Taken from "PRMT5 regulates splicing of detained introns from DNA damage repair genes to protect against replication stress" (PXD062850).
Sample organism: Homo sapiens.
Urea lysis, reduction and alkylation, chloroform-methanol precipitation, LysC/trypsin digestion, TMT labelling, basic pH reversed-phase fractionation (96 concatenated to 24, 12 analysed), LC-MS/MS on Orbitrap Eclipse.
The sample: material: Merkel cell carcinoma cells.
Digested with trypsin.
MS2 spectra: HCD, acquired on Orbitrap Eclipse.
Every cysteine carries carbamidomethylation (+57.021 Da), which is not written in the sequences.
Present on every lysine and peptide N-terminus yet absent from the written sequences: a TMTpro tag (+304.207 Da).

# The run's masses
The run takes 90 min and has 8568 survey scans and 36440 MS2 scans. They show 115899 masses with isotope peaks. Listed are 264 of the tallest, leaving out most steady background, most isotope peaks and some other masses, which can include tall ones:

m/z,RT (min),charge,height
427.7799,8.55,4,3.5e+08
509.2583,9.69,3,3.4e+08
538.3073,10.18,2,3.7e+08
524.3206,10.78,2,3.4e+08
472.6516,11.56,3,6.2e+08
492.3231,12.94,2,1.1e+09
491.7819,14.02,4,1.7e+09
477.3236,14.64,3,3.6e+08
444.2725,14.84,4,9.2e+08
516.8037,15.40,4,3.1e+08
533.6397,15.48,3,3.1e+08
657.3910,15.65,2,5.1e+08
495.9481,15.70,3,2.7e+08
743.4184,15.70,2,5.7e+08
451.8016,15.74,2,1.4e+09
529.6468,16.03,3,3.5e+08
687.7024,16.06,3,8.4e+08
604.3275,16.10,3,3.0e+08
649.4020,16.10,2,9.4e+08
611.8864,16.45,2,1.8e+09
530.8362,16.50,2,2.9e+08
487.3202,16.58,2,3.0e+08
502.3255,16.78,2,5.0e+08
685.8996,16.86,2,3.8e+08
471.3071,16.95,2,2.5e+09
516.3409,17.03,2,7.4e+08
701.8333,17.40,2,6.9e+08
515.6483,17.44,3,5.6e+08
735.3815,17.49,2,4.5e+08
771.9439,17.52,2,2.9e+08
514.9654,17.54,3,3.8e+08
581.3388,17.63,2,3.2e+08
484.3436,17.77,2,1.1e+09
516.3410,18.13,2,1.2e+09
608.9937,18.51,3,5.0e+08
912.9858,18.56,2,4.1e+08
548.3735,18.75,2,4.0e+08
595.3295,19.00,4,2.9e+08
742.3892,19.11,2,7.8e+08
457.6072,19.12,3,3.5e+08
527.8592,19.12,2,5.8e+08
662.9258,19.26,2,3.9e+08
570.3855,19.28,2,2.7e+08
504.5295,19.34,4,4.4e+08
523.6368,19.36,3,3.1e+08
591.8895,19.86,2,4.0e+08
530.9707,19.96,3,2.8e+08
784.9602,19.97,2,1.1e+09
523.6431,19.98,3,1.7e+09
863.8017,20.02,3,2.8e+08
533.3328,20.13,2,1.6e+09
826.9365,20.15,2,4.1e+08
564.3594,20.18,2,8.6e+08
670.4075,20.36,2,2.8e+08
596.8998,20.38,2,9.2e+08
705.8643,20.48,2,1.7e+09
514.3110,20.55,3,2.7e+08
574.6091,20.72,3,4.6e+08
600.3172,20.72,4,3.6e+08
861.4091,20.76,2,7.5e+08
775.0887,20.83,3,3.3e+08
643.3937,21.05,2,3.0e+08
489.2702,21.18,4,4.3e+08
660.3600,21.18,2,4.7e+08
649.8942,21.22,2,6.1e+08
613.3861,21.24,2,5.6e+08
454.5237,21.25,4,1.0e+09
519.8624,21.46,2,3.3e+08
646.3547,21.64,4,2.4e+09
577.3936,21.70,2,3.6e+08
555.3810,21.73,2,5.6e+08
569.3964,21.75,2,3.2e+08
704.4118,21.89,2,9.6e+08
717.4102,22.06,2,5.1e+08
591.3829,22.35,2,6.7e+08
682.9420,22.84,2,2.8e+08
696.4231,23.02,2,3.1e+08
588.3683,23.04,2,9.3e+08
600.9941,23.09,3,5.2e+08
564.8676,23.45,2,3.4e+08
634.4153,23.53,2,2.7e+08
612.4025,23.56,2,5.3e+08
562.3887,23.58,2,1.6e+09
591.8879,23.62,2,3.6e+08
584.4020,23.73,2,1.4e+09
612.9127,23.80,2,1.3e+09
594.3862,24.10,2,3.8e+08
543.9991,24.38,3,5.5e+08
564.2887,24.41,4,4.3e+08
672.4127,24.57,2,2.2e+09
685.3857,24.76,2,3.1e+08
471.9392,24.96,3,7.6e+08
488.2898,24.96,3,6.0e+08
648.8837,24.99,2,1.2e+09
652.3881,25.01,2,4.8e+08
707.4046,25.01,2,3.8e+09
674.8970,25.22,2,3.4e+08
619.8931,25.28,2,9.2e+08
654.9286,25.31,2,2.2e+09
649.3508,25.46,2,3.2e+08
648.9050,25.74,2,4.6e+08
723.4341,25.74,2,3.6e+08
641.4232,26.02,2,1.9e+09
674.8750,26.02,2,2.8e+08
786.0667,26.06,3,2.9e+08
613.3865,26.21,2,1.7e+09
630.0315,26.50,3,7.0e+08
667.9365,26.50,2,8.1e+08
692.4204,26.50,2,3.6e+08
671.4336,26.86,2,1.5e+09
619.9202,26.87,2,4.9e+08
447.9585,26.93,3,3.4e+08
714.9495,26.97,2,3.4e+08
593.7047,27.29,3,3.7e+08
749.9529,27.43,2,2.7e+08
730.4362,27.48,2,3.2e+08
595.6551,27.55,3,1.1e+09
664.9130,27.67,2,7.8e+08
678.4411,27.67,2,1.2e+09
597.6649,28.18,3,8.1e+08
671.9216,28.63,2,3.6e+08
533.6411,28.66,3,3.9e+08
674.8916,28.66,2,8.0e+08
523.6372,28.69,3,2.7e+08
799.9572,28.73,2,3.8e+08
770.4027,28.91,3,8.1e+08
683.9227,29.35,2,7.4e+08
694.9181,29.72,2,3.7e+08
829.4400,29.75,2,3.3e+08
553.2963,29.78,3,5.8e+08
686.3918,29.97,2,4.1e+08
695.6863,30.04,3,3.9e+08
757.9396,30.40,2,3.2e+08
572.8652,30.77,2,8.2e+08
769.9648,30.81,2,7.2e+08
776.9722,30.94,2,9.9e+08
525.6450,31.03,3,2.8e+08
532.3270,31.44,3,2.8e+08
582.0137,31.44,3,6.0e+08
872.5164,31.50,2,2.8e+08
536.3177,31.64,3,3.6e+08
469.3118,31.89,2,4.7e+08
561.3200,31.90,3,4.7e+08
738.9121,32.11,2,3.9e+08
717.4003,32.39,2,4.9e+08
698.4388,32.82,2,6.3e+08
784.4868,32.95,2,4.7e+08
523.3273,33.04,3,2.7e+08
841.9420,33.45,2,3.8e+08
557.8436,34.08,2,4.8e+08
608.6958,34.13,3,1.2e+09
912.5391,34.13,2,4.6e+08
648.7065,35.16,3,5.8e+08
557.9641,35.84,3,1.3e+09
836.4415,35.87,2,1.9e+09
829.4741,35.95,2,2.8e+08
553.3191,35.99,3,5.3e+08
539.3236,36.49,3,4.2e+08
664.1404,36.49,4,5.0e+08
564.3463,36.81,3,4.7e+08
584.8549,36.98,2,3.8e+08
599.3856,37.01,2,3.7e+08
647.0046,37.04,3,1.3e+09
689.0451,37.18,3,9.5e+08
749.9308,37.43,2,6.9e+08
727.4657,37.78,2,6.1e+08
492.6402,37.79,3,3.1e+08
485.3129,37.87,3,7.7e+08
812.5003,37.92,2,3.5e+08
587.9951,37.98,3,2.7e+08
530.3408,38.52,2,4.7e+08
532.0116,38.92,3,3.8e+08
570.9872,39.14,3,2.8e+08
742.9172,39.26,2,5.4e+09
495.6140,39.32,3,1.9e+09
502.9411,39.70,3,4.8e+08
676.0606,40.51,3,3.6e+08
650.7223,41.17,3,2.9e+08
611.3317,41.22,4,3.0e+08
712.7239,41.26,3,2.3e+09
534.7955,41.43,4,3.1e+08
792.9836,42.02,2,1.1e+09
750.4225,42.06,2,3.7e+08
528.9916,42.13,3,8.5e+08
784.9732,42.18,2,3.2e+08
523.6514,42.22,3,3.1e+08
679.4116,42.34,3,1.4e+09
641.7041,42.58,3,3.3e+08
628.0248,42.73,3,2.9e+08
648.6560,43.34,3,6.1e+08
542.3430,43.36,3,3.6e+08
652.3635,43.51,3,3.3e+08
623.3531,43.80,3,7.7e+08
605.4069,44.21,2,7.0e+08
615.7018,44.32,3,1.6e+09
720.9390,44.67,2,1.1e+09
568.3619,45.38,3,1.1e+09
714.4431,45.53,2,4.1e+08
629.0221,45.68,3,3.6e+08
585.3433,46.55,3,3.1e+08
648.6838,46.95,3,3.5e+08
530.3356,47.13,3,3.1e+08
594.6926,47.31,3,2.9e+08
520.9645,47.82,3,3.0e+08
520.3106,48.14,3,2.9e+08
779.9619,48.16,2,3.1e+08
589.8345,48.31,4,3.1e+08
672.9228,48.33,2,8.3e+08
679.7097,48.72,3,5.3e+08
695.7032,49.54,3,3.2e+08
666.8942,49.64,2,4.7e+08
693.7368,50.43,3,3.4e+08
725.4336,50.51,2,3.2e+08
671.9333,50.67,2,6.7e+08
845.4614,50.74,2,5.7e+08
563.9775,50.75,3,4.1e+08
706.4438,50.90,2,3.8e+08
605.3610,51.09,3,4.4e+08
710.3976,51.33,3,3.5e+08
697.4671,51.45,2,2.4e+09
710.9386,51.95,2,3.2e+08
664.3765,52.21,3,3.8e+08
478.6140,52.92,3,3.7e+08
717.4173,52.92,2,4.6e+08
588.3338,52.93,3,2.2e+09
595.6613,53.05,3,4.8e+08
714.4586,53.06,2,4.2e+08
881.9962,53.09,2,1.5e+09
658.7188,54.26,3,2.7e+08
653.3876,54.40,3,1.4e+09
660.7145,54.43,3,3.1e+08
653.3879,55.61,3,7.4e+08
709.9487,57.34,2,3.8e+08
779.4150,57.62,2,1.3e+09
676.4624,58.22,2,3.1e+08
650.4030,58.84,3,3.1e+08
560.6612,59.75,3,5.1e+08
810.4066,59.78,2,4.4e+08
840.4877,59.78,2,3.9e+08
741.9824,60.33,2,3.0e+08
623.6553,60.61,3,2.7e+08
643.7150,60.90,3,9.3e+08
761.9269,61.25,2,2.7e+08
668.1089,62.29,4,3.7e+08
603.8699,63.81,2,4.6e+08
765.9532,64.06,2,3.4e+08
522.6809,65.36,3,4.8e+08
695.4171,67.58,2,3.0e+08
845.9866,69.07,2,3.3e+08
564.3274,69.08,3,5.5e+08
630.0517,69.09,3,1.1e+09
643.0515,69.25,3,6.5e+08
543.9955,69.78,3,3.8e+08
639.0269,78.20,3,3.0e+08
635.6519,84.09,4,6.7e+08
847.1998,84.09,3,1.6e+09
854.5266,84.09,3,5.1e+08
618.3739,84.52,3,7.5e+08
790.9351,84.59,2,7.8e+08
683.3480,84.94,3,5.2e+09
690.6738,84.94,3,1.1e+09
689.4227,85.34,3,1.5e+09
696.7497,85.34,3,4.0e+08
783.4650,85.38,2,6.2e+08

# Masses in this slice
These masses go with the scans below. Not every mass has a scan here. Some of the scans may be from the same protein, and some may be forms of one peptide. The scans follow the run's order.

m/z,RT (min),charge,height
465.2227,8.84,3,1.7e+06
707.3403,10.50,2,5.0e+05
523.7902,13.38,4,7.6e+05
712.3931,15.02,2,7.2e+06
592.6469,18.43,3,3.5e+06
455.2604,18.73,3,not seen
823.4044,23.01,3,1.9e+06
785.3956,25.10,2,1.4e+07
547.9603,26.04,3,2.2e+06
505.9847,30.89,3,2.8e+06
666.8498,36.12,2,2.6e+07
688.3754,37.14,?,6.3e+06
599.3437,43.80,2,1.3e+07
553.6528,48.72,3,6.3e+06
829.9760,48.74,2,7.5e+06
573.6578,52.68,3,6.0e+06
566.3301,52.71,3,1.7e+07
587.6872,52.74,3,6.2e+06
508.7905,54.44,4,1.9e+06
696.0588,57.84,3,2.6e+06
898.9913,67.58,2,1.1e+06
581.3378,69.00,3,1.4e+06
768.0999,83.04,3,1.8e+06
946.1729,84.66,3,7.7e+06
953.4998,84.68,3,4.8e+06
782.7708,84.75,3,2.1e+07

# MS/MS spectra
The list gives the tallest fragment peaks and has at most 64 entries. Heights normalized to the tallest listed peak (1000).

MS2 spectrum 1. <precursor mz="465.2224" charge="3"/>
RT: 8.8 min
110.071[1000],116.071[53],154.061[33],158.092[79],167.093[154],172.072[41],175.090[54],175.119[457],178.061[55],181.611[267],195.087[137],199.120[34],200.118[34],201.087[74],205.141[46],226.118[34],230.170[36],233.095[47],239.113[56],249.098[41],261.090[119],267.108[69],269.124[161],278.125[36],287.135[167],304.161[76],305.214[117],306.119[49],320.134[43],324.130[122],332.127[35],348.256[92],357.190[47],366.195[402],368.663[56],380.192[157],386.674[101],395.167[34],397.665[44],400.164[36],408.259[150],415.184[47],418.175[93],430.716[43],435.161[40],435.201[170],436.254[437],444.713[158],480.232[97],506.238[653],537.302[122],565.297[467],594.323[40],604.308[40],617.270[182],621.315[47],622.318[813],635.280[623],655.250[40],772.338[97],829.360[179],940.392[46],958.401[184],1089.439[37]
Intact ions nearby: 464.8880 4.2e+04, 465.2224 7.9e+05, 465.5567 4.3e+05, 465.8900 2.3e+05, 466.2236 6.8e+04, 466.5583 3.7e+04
ID: MEGHEAMER (0.99)
Fragment annotation: {"110.07": "immonium H", "622.32": "b3", "506.24": "y4", "635.28": "y5", "565.30": "b2", "175.12": "y1", "436.25": "b1", "958.40": "y8", "617.27": "y5-H2O", "829.36": "y7", "435.20": "y3", "287.14": "y2-NH3", "444.71": "b5²⁺", "380.19": "b4²⁺", "167.09": "int. GH-CO", "408.26": "a1", "195.09": "int. GH", "537.30": "a2", "324.13": "int. EGH", "261.09": "int. ME", "305.21": "tag ion", "386.67": "y6²⁺", "772.34": "y6", "480.23": "b6²⁺", "418.18": "y3-NH3", "158.09": "y1-NH3", "304.16": "y2", "201.09": "int. EA", "267.11": "int. HE", "239.11": "int. HE-CO", "306.12": "int. EGH-H2O", "415.18": "y7²⁺", "233.10": "int. ME-CO", "940.39": "y8-H2O", "249.10": "int. HE-H2O", "604.31": "b3-H2O", "594.32": "a3", "332.13": "int. EAM", "395.17": "int. GHEA"}

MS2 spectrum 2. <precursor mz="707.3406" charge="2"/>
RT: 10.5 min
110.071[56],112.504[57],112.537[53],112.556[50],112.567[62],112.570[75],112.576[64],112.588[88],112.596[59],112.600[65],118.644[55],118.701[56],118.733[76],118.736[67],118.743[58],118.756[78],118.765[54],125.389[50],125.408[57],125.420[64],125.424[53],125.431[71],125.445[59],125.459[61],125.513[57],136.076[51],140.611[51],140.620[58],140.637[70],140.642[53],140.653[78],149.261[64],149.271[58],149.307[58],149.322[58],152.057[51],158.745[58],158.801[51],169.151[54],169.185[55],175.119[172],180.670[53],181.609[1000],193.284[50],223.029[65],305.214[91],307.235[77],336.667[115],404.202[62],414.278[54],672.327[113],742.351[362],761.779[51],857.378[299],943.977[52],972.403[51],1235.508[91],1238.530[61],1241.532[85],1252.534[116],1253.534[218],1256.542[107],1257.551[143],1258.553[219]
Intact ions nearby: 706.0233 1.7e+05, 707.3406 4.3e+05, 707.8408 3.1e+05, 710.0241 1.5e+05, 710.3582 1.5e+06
ID: HDDYFQER (0.95)
Fragment annotation: {"742.35": "y5", "857.38": "y6", "175.12": "y1", "672.33": "b3", "305.21": "tag ion", "110.07": "immonium H", "414.28": "a1", "972.40": "y7", "136.08": "immonium Y"}

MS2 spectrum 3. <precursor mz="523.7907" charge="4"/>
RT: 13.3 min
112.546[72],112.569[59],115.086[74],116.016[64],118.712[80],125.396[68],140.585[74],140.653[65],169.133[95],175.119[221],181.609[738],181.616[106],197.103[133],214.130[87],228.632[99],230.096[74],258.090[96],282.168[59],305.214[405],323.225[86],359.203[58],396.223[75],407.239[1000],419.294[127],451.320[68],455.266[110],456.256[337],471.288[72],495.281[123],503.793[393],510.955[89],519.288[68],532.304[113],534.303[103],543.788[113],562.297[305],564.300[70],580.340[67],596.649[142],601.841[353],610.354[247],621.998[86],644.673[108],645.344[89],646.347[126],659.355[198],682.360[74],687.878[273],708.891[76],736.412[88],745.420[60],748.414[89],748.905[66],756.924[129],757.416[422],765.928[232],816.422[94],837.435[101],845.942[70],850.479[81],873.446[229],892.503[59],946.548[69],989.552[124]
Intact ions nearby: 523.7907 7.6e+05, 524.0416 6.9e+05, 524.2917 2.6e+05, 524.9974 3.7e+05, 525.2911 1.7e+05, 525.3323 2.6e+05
ID: not identified

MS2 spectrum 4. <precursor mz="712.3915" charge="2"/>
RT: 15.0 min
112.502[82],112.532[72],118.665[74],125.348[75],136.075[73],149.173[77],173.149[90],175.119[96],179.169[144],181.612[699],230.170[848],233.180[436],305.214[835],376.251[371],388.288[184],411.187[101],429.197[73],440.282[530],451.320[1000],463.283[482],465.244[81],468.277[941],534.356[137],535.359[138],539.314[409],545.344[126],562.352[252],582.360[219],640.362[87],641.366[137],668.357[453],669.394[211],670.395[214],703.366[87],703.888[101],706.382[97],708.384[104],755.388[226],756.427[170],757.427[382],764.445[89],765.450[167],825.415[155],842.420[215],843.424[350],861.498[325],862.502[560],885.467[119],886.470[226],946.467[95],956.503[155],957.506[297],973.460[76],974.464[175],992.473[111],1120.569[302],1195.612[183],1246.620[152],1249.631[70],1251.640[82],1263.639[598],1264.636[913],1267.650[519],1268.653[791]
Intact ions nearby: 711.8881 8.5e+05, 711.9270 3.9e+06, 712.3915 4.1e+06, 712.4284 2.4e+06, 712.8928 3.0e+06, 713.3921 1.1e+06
ID: YAESSMK (0.99)
Fragment annotation: {"451.32": "y1", "468.28": "b1", "305.21": "tag ion", "440.28": "a1", "668.36": "b3", "539.31": "b2", "755.39": "b4", "582.36": "y2", "842.42": "b5", "669.39": "y3", "756.43": "y4", "956.50": "y6", "885.47": "y5", "640.36": "a3", "973.46": "b6", "136.08": "immonium Y"}

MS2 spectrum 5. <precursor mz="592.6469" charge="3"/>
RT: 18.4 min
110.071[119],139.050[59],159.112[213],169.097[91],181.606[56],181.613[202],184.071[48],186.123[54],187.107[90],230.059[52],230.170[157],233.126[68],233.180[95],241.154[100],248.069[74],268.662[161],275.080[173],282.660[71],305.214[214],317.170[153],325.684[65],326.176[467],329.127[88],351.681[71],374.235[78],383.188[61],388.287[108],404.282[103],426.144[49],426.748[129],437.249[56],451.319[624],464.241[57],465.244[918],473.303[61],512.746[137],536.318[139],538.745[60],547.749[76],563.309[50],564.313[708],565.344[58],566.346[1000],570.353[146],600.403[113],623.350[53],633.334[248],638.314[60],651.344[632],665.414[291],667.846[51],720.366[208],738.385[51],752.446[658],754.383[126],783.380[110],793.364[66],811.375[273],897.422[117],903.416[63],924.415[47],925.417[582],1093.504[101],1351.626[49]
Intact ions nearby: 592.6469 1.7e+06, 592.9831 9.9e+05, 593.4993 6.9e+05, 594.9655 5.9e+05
ID: CVSCNVSVDK (0.99)
Fragment annotation: {"566.35": "y2", "465.24": "b1", "564.31": "b2", "752.45": "y4", "651.34": "b3", "451.32": "y1", "925.42": "b5", "665.41": "y3", "811.38": "b4", "633.33": "b3-H2O", "305.21": "tag ion", "159.11": "int. VS-CO", "275.08": "int. CN", "536.32": "a2", "897.42": "a5", "783.38": "a4", "1093.50": "b7-H2O", "169.10": "int. VS-H2O", "187.11": "int. VS", "248.07": "int. SC", "793.36": "b4-H2O", "437.25": "a1", "623.35": "a3", "230.06": "int. SC-H2O"}

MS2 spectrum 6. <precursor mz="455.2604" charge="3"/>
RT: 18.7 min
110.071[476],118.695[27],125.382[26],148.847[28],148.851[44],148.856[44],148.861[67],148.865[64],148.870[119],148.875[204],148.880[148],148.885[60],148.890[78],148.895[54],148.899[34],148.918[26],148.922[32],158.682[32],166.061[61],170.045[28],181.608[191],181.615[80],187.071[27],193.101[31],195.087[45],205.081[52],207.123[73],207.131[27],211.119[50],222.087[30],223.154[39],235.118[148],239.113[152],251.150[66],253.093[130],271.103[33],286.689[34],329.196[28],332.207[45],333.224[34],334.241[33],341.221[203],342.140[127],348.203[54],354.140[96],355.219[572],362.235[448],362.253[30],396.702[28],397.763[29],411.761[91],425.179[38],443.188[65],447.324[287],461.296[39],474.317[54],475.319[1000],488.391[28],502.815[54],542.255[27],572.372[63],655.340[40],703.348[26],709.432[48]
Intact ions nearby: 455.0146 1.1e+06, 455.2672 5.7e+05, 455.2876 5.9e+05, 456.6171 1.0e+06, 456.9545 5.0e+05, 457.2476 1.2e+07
ID: GIPHLVTHDA (0.99)
Fragment annotation: {"475.32": "b2", "355.22": "b4²⁺", "110.07": "immonium H", "362.24": "b1", "447.32": "a2", "239.11": "int. TH", "235.12": "int. PH", "253.09": "int. HD", "342.14": "y3", "354.14": "int. THD", "411.76": "b5²⁺", "207.12": "int. PH-CO", "251.15": "int. HL", "443.19": "y4", "572.37": "b3", "348.20": "int. IPH", "502.82": "b7-H2O²⁺", "205.08": "y2", "211.12": "int. TH-CO", "709.43": "b4", "655.34": "y6", "223.15": "int. HL-CO", "461.30": "b6²⁺", "425.18": "y4-H2O", "334.24": "a1", "396.70": "y7²⁺", "187.07": "y2-H2O", "542.26": "y5"}

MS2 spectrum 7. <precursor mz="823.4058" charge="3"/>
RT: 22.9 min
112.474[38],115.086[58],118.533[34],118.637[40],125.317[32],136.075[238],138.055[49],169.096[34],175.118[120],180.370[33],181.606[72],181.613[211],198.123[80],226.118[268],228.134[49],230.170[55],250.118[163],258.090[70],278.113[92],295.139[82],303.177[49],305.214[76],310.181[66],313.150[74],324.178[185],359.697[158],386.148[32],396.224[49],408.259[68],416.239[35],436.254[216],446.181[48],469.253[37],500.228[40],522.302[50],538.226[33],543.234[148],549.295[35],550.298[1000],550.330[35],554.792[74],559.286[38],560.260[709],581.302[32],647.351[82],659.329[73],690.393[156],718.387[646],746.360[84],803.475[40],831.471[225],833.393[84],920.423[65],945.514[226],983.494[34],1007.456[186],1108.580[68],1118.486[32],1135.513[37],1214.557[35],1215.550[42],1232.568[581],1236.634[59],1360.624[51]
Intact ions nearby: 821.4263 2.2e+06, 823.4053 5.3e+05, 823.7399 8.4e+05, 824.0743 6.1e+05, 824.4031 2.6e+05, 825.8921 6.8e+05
ID: MNPAINYQPQSSSSVPCQR (0.99)
Fragment annotation: {"550.30": "b2", "560.26": "y4", "718.39": "b4", "1232.57": "y11", "226.12": "int. QP", "136.08": "immonium Y", "945.51": "b6", "831.47": "b5", "436.25": "b1", "1007.46": "y9", "250.12": "int. NY-CO", "690.39": "a4", "543.23": "y4-NH3", "175.12": "y1", "278.11": "int. NY", "833.39": "y7", "746.36": "y6", "295.14": "int. PQS-H2O", "647.35": "b3", "198.12": "int. QP-CO", "305.21": "tag ion", "313.15": "int. PQS", "659.33": "y5", "258.09": "int. PC", "1108.58": "b7", "408.26": "a1", "920.42": "y8", "1236.63": "b8", "1360.62": "y12", "522.30": "a2", "396.22": "int. NPAI", "303.18": "y2", "228.13": "int. IN", "446.18": "y3-NH3", "1215.55": "y11-NH3", "803.48": "a5", "559.29": "int. PAINY", "1135.51": "y10", "1214.56": "y11-H2O", "169.10": "int. PA", "386.15": "int. PCQ", "1118.49": "y10-NH3"}

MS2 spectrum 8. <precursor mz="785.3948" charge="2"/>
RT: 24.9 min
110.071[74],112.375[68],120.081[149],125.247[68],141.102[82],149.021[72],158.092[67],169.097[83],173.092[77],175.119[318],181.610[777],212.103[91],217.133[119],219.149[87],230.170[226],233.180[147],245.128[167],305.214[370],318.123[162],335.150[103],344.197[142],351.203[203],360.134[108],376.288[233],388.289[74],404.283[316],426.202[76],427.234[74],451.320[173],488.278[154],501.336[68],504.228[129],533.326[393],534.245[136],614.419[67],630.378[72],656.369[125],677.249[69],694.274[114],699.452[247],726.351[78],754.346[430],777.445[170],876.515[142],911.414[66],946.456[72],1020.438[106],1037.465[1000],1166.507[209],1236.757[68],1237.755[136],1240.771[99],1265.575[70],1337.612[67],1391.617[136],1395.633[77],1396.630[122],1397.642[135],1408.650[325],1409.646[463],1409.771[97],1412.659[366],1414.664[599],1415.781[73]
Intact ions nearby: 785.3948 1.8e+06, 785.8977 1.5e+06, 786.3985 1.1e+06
ID: VEPFVCAQCR (0.99)
Fragment annotation: {"1037.47": "y8", "533.33": "b2", "305.21": "tag ion", "175.12": "y1", "404.28": "b1", "376.29": "a1", "1166.51": "y9", "777.45": "b4", "318.12": "y2-NH3", "120.08": "immonium F", "344.20": "int. PFV", "876.52": "b5", "534.25": "y4", "504.23": "int. PFVC", "694.27": "y5", "360.13": "int. CAQ", "1020.44": "y8-NH3", "335.15": "y2", "630.38": "b3", "677.25": "y5-NH3", "158.09": "y1-NH3"}

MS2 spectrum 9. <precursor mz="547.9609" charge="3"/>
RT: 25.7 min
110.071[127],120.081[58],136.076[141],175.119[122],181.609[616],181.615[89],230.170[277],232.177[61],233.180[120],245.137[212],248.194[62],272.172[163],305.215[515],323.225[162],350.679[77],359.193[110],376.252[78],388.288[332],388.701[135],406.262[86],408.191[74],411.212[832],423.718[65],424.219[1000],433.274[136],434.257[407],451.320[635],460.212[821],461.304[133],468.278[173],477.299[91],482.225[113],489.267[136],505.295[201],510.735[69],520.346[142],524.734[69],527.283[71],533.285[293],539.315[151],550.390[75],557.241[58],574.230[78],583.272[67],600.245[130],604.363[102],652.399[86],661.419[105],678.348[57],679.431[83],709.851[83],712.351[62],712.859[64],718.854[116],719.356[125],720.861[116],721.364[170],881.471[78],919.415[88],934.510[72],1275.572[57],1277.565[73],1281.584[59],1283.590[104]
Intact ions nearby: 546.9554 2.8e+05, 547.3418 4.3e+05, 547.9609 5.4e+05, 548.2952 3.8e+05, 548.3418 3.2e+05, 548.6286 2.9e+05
ID: unidentified

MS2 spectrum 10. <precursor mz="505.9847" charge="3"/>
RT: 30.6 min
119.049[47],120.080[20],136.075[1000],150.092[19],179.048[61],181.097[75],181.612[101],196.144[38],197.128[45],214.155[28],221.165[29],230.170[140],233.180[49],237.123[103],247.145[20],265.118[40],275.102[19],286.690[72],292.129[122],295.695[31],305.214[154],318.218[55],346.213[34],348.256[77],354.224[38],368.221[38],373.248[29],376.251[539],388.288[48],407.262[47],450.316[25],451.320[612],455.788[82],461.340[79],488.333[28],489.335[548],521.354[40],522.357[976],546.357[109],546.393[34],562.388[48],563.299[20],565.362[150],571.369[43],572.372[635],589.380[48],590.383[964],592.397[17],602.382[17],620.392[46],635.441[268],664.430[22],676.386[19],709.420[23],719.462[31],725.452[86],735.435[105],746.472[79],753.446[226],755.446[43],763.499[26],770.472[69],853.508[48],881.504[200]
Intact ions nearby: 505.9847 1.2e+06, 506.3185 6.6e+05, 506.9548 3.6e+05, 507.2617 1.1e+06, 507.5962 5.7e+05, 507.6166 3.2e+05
ID: AITYQIAK (0.99)
Fragment annotation: {"136.08": "immonium Y", "522.36": "y2", "590.38": "b3", "572.37": "b3-H2O", "451.32": "y1", "489.34": "b2", "376.25": "b1", "635.44": "y3", "753.45": "b4", "881.50": "b5", "305.21": "tag ion", "292.13": "int. YQ", "735.44": "b4-H2O", "237.12": "int. TY-CO", "725.45": "a4", "461.34": "a2", "746.47": "y4-NH3", "348.26": "a1", "853.51": "a5", "562.39": "a3", "265.12": "int. TY", "763.50": "y4"}

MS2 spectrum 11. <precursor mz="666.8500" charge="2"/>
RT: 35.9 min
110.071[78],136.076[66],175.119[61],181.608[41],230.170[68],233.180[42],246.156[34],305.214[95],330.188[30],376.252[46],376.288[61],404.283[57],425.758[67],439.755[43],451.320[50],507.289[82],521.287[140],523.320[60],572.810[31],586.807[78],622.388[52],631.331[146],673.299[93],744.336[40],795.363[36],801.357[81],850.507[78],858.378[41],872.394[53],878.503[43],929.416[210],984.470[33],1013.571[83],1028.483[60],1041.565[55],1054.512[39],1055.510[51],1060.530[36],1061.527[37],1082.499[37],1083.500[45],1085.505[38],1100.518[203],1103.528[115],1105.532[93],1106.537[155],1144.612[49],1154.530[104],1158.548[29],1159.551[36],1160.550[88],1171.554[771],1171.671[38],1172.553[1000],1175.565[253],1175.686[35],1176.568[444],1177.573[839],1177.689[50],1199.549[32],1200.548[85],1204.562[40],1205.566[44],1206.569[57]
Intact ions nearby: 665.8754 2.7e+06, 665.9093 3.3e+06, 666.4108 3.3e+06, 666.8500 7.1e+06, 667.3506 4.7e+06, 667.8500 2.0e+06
ID: no peptide assigned

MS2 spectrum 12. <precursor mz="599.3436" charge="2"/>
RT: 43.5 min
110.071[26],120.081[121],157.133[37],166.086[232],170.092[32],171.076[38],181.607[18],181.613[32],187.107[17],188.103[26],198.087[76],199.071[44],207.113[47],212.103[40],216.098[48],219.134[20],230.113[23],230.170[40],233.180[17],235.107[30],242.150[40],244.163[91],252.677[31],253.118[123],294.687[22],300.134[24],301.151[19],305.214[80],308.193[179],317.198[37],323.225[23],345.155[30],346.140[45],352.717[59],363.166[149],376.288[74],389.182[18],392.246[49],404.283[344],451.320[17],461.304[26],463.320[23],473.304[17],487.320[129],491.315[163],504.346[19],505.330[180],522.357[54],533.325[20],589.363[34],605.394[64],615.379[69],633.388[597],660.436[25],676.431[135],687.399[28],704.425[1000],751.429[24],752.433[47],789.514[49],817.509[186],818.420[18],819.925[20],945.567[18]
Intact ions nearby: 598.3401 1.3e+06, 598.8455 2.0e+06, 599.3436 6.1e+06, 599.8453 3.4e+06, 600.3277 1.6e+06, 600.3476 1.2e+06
ID: VTQAIQSF (0.99)
Fragment annotation: {"704.43": "b4", "633.39": "b3", "404.28": "b1", "166.09": "y1", "817.51": "b5", "505.33": "b2", "363.17": "y3-H2O", "676.43": "a4", "487.32": "b2-H2O", "253.12": "y2", "120.08": "immonium F", "305.21": "tag ion", "198.09": "int. QS-H2O", "376.29": "a1", "615.38": "b3-H2O", "605.39": "a3", "789.51": "a5", "216.10": "int. QS", "242.15": "int. IQ", "212.10": "int. TQ-H2O", "235.11": "y2-H2O", "687.40": "b4-NH3", "188.10": "int. QS-CO", "230.11": "int. TQ", "301.15": "int. TQA", "945.57": "b6"}

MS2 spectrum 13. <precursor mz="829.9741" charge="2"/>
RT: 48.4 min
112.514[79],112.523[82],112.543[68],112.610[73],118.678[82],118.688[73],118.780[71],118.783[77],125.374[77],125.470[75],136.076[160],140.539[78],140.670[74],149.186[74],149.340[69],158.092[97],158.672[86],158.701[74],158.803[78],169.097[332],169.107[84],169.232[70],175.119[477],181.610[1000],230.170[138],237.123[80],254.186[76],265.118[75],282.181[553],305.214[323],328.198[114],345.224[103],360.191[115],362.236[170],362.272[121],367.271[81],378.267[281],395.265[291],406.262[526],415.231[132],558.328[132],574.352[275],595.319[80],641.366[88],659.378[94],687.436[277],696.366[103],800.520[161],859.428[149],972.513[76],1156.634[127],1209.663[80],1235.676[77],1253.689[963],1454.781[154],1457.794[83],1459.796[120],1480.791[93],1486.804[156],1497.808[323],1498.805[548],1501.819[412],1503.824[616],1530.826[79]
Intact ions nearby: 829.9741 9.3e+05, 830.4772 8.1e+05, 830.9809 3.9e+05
ID: TPAILYTYSGLR (0.99)
Fragment annotation: {"1253.69": "y11", "282.18": "int. PAI", "406.26": "b1", "175.12": "y1", "305.21": "tag ion", "395.27": "int. PAIL", "378.27": "a1", "687.44": "b4", "574.35": "b3", "800.52": "b5", "136.08": "immonium Y", "859.43": "y7", "558.33": "int. PAILY", "415.23": "y4-NH3", "1156.63": "y10", "328.20": "y3-NH3", "696.37": "y6", "345.22": "y3", "158.09": "y1-NH3", "659.38": "int. PAILYT", "595.32": "y5", "1235.68": "y11-H2O", "972.51": "y8"}

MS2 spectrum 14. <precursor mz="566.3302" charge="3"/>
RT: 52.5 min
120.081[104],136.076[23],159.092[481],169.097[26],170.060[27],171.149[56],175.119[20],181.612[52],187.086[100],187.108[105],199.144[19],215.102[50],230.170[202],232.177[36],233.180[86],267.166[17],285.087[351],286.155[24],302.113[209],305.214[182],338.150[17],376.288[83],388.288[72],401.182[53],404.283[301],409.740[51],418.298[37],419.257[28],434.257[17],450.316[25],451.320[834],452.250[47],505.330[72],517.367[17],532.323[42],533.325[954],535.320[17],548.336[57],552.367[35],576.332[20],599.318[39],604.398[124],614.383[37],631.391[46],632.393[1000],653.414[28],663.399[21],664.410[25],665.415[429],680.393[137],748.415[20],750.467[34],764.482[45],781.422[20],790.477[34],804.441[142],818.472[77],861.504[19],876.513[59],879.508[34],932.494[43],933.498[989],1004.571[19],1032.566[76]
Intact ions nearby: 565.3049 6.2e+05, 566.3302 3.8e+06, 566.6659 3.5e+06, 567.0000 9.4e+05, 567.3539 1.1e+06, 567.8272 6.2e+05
ID: VEVWDVVDK (0.99)
Fragment annotation: {"632.39": "b3", "933.50": "b5", "533.33": "b2", "451.32": "y1", "159.09": "immonium W", "665.42": "y3", "404.28": "b1", "302.11": "int. WD", "305.21": "tag ion", "604.40": "a3", "187.11": "int. DV-CO", "376.29": "a1", "818.47": "b4", "1032.57": "b6", "505.33": "a2", "548.34": "y2-H2O", "171.15": "int. VV-CO", "401.18": "int. VWD", "215.10": "int. DV", "764.48": "y4", "614.38": "b3-H2O", "790.48": "a4", "879.51": "y5", "286.16": "int. VW", "1004.57": "a6", "199.14": "int. VV", "861.50": "y5-H2O"}

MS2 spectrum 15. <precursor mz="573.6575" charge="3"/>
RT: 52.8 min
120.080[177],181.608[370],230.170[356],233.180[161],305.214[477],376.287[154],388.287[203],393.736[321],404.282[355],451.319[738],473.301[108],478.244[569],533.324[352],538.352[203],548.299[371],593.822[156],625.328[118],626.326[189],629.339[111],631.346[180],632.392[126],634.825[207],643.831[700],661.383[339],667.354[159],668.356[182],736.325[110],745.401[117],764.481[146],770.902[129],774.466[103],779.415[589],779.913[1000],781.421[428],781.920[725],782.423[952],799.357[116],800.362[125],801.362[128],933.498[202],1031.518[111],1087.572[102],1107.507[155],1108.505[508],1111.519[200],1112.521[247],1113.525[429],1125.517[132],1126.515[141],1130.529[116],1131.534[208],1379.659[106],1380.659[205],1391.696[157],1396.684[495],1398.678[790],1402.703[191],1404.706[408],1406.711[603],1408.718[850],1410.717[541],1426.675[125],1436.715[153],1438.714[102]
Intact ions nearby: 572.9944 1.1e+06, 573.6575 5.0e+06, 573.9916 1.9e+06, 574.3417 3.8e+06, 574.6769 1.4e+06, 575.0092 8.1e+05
ID: VEVWDVVDK plus a sodium ion in place of a proton (+21.982 Da), site not determined (0.40)
Fragment annotation: {"451.32": "y1", "305.21": "tag ion", "404.28": "b1", "533.32": "b2", "593.82": "y7²⁺", "376.29": "a1", "764.48": "y4", "632.39": "b3", "1087.57": "y6"}

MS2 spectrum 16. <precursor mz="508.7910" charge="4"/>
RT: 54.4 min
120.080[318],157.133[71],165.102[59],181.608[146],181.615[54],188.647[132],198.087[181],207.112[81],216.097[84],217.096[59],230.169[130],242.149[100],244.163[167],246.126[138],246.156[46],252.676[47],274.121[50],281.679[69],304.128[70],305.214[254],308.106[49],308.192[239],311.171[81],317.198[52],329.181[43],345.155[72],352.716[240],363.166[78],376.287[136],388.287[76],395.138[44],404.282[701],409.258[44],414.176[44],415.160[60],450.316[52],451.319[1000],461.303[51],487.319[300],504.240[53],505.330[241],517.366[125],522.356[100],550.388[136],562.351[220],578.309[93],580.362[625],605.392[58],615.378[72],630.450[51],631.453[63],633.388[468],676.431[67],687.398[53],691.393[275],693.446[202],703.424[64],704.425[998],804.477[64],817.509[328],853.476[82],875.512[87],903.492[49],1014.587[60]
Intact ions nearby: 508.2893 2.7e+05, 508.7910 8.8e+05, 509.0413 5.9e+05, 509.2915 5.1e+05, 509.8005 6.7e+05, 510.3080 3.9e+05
Compared with scan 12, the neutral mass is about 834.46 Da heavier. Shared peaks include that scan's b1, b2, b3, b4 and b5.
ID: VTQAIQSFCLEK (0.99)
Fragment annotation: {"451.32": "y1", "704.43": "b4", "404.28": "b1", "580.36": "y2", "633.39": "b3", "817.51": "b5", "120.08": "immonium F", "487.32": "b2-H2O", "305.21": "tag ion", "505.33": "b2", "562.35": "y2-H2O", "693.45": "y3", "198.09": "int. QS-H2O", "246.13": "int. CL-CO", "376.29": "a1", "242.15": "int. IQ", "216.10": "int. QS", "853.48": "y4", "311.17": "int. IQS-H2O", "363.17": "int. QSF", "345.16": "int. QSF-H2O", "615.38": "b3-H2O", "281.68": "y2-H2O²⁺", "676.43": "a4", "1014.59": "b7-H2O", "605.39": "a3", "687.40": "b4-NH3", "274.12": "int. CL", "308.11": "int. FC", "395.14": "int. SFC", "329.18": "int. IQS"}

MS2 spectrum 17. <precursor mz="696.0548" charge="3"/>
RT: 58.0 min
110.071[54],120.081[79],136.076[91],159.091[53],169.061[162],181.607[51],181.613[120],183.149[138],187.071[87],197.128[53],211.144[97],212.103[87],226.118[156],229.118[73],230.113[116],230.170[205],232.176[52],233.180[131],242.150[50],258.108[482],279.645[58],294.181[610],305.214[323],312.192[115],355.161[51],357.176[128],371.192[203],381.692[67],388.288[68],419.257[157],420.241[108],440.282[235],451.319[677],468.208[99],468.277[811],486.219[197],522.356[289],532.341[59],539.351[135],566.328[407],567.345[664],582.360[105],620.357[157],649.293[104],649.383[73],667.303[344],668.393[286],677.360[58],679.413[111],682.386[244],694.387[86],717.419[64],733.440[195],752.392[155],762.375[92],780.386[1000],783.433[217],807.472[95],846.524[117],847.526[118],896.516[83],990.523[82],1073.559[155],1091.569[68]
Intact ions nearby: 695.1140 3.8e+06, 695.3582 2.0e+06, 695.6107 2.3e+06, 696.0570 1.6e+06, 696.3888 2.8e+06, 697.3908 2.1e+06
ID: DCSLPLTVLTCAK (0.99)
Fragment annotation: {"780.39": "b4", "451.32": "y1", "294.18": "int. PLT-H2O", "667.30": "b3", "305.21": "tag ion", "522.36": "y2", "682.39": "y3", "783.43": "y4", "1073.56": "b7-H2O", "752.39": "a4", "312.19": "int. PLT", "420.24": "b1", "649.29": "b3-H2O", "762.38": "b4-H2O", "896.52": "y5", "990.52": "b6", "1091.57": "b7"}
Likely also present: DTVLLPQTSFPMK (3+, m/z 695.74): y2 582.36, b3 620.36, y3 679.41, b4 733.44, b5 846.52

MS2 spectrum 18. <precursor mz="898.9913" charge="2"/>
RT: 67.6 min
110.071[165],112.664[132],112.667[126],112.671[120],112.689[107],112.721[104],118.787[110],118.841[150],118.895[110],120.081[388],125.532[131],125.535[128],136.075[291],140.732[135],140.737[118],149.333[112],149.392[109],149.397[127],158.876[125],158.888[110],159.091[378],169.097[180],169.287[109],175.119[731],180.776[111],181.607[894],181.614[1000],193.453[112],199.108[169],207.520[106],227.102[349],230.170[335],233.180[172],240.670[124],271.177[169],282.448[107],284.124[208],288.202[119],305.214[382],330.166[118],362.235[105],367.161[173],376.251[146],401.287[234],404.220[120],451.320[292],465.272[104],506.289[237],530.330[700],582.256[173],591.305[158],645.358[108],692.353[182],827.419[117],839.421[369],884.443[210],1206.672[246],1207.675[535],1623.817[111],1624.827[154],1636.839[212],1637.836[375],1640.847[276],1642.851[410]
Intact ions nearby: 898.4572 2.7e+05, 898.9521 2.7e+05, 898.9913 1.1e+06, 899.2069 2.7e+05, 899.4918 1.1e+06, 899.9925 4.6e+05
ID: GNDTFVTLDEILR (0.99)
Fragment annotation: {"175.12": "y1", "530.33": "y4", "120.08": "immonium F", "305.21": "tag ion", "839.42": "b5", "1206.67": "y10", "401.29": "y3", "692.35": "b4", "271.18": "y2-NH3", "591.31": "b3", "288.20": "y2", "330.17": "int. TLD", "645.36": "y5", "362.24": "b1"}

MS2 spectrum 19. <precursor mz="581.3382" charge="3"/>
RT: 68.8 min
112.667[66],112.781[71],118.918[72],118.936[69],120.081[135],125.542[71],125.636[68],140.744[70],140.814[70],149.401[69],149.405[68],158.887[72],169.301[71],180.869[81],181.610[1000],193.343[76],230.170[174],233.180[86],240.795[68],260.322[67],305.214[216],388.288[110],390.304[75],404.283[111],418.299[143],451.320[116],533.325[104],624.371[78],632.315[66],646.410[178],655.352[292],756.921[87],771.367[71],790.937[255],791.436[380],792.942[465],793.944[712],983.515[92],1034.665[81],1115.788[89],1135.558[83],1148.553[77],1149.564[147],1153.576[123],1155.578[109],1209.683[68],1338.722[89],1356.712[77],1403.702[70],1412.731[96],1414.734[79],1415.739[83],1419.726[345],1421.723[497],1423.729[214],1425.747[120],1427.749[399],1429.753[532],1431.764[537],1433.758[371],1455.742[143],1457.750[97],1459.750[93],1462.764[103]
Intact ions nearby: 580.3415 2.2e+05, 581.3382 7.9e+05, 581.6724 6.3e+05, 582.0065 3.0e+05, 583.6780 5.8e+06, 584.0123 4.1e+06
ID: none found

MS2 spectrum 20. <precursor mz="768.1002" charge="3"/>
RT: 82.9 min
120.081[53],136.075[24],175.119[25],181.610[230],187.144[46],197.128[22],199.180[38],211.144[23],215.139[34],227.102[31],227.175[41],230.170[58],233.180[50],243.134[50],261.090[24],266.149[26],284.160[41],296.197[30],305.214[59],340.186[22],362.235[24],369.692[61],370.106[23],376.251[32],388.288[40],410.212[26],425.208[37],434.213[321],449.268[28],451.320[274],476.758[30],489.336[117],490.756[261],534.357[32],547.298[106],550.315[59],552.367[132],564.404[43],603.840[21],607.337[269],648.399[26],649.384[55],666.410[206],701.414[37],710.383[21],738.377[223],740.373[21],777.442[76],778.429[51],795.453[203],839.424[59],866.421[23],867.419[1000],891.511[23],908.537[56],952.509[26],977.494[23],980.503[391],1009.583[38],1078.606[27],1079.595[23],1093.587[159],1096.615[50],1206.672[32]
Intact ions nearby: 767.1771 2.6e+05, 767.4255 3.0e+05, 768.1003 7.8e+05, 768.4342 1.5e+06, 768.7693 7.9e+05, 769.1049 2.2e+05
ID: GSTGMEILLSTLENTK (0.99)
Fragment annotation: {"867.42": "b6", "980.50": "b7", "451.32": "y1", "607.34": "b4", "738.38": "b5", "666.41": "y3", "795.45": "y4", "1093.59": "b8", "552.37": "y2", "777.44": "y4-H2O", "839.42": "a6", "550.32": "b3", "305.21": "tag ion", "908.54": "y5", "649.38": "y3-NH3", "778.43": "y4-NH3", "1096.62": "y7", "243.13": "int. EI", "187.14": "int. TL-CO", "227.18": "int. IL", "1009.58": "y6", "199.18": "int. IL-CO", "215.14": "int. TL", "1206.67": "b9", "534.36": "y2-H2O", "449.27": "b2", "1078.61": "y7-H2O", "952.51": "a7", "648.40": "y3-H2O", "362.24": "b1", "261.09": "int. ME", "1079.60": "y7-NH3", "891.51": "y5-NH3", "197.13": "int. TL-H2O", "710.38": "a5"}

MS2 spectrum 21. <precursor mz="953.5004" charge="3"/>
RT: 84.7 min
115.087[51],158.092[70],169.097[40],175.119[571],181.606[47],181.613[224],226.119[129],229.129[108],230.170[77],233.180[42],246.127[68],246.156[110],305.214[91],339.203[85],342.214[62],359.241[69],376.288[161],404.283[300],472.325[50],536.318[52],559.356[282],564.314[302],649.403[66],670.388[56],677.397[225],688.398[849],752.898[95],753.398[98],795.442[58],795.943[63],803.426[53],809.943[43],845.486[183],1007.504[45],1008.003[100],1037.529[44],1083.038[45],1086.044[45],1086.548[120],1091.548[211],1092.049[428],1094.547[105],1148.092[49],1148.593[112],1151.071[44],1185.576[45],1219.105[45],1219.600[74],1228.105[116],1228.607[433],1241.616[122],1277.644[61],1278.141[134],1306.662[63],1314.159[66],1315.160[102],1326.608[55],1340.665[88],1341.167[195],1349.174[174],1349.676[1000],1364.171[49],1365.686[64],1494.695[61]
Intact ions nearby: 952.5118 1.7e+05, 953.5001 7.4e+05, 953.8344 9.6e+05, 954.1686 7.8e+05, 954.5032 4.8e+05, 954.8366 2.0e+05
ID: no confident match

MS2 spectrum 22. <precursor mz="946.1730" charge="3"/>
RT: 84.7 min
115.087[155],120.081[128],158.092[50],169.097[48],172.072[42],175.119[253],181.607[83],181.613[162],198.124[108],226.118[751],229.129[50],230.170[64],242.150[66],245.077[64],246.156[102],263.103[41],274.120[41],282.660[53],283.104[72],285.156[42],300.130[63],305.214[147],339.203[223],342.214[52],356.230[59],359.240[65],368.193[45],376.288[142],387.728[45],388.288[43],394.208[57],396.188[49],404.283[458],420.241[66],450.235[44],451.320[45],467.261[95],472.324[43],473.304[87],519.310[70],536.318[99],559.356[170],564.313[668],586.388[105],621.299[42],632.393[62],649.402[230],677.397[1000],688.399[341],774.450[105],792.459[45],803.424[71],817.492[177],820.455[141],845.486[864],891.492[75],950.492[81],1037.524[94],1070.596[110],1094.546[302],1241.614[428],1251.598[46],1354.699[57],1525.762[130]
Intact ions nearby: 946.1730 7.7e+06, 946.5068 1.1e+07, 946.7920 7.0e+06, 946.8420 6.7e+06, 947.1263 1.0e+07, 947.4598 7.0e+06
ID: VCLPAPQLQGNIFGSFDESLLAR (0.99)
Fragment annotation: {"677.40": "b3", "845.49": "b5", "226.12": "int. PQ", "564.31": "b2", "404.28": "b1", "1241.61": "y11", "688.40": "y6", "1094.55": "y10", "175.12": "y1", "649.40": "a3", "339.20": "int. PQL", "817.49": "a5", "559.36": "y5", "305.21": "tag ion", "376.29": "a1", "1525.76": "y14", "120.08": "immonium F", "1070.60": "b7", "198.12": "int. PQ-CO", "774.45": "b4", "246.16": "y2", "536.32": "a2", "467.26": "int. PQLQ", "1037.52": "y9", "950.49": "y8", "803.42": "y7", "242.15": "int. QL", "359.24": "y3", "245.08": "int. DE", "300.13": "int. QGN", "394.21": "int. PAPQ", "1354.70": "y12", "342.21": "y3-NH3", "158.09": "y1-NH3", "229.13": "y2-NH3", "169.10": "int. PA", "472.32": "y4", "285.16": "int. GNI", "172.07": "int. GN", "263.10": "int. FD", "274.12": "int. CL"}

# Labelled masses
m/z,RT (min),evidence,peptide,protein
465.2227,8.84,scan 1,MEGHEAMER,GATAD2B
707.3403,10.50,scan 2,HDDYFQER,CPSF7
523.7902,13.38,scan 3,unassigned,-
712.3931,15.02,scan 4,YAESSMK,RABL6
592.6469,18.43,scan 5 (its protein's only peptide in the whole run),CVSCNVSVDK,MIS18A (rests on one peptide)
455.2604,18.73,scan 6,GIPHLVTHDA,RPS4X (or a close relative)
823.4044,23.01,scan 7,MNPAINYQPQSSSSVPCQR,GATAD2B
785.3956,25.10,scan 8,VEPFVCAQCR,GATAD2B
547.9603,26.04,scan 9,unassigned,-
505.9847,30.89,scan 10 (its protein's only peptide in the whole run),AITYQIAK,UTP3 (rests on one peptide)
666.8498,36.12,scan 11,unassigned,-
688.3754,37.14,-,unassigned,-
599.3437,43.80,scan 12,VTQAIQSF,MRE11
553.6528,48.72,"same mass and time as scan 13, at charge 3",TPAILYTYSGLR,CPSF7
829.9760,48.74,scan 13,TPAILYTYSGLR,CPSF7
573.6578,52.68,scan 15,"VEVWDVVDK, carrying a sodium ion in place of a proton (+21.982 Da) at an undetermined site (only a guess)","RABL6, if the peptide is right"
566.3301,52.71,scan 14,VEVWDVVDK,RABL6
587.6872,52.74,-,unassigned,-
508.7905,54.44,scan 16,VTQAIQSFCLEK,MRE11
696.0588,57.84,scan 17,DCSLPLTVLTCAK,AGTPBP1
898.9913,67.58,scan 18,GNDTFVTLDEILR,MRE11
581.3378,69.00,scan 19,unassigned,-
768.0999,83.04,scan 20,GSTGMEILLSTLENTK,AGTPBP1
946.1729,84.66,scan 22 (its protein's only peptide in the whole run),VCLPAPQLQGNIFGSFDESLLAR,POU4F3 (rests on one peptide)
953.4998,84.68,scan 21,unassigned,-
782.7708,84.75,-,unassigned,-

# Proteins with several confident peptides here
- Scans 1, 7 and 8: 3 peptides of Transcriptional repressor p66-beta (GATAD2B, Q8WXI9). These scans cover residues 34-42, 292-310 and 415-424 of its 593 residues.
- Scans 2 and 13: 2 peptides of Cleavage and polyadenylation specificity factor subunit 7 (CPSF7, Q8N684). These scans cover residues 67-78 and 448-455 of its 471 residues.
- Scans 4 and 14: 2 peptides of Rab-like protein 6 (RABL6, Q3YEC7). These scans cover residues 96-104 and 209-215 of its 729 residues. Scan 15 may belong here too.
- Scans 12, 16 and 18: 3 peptides of Double-strand break repair protein MRE11 (MRE11, P49959). These scans cover residues 33-45 and 328-339 of its 708 residues.
- Scans 17 and 20: 2 peptides of Cytosolic carboxypeptidase 1 (AGTPBP1, Q9UPW5). These scans cover residues 63-78 and 557-569 of its 1226 residues.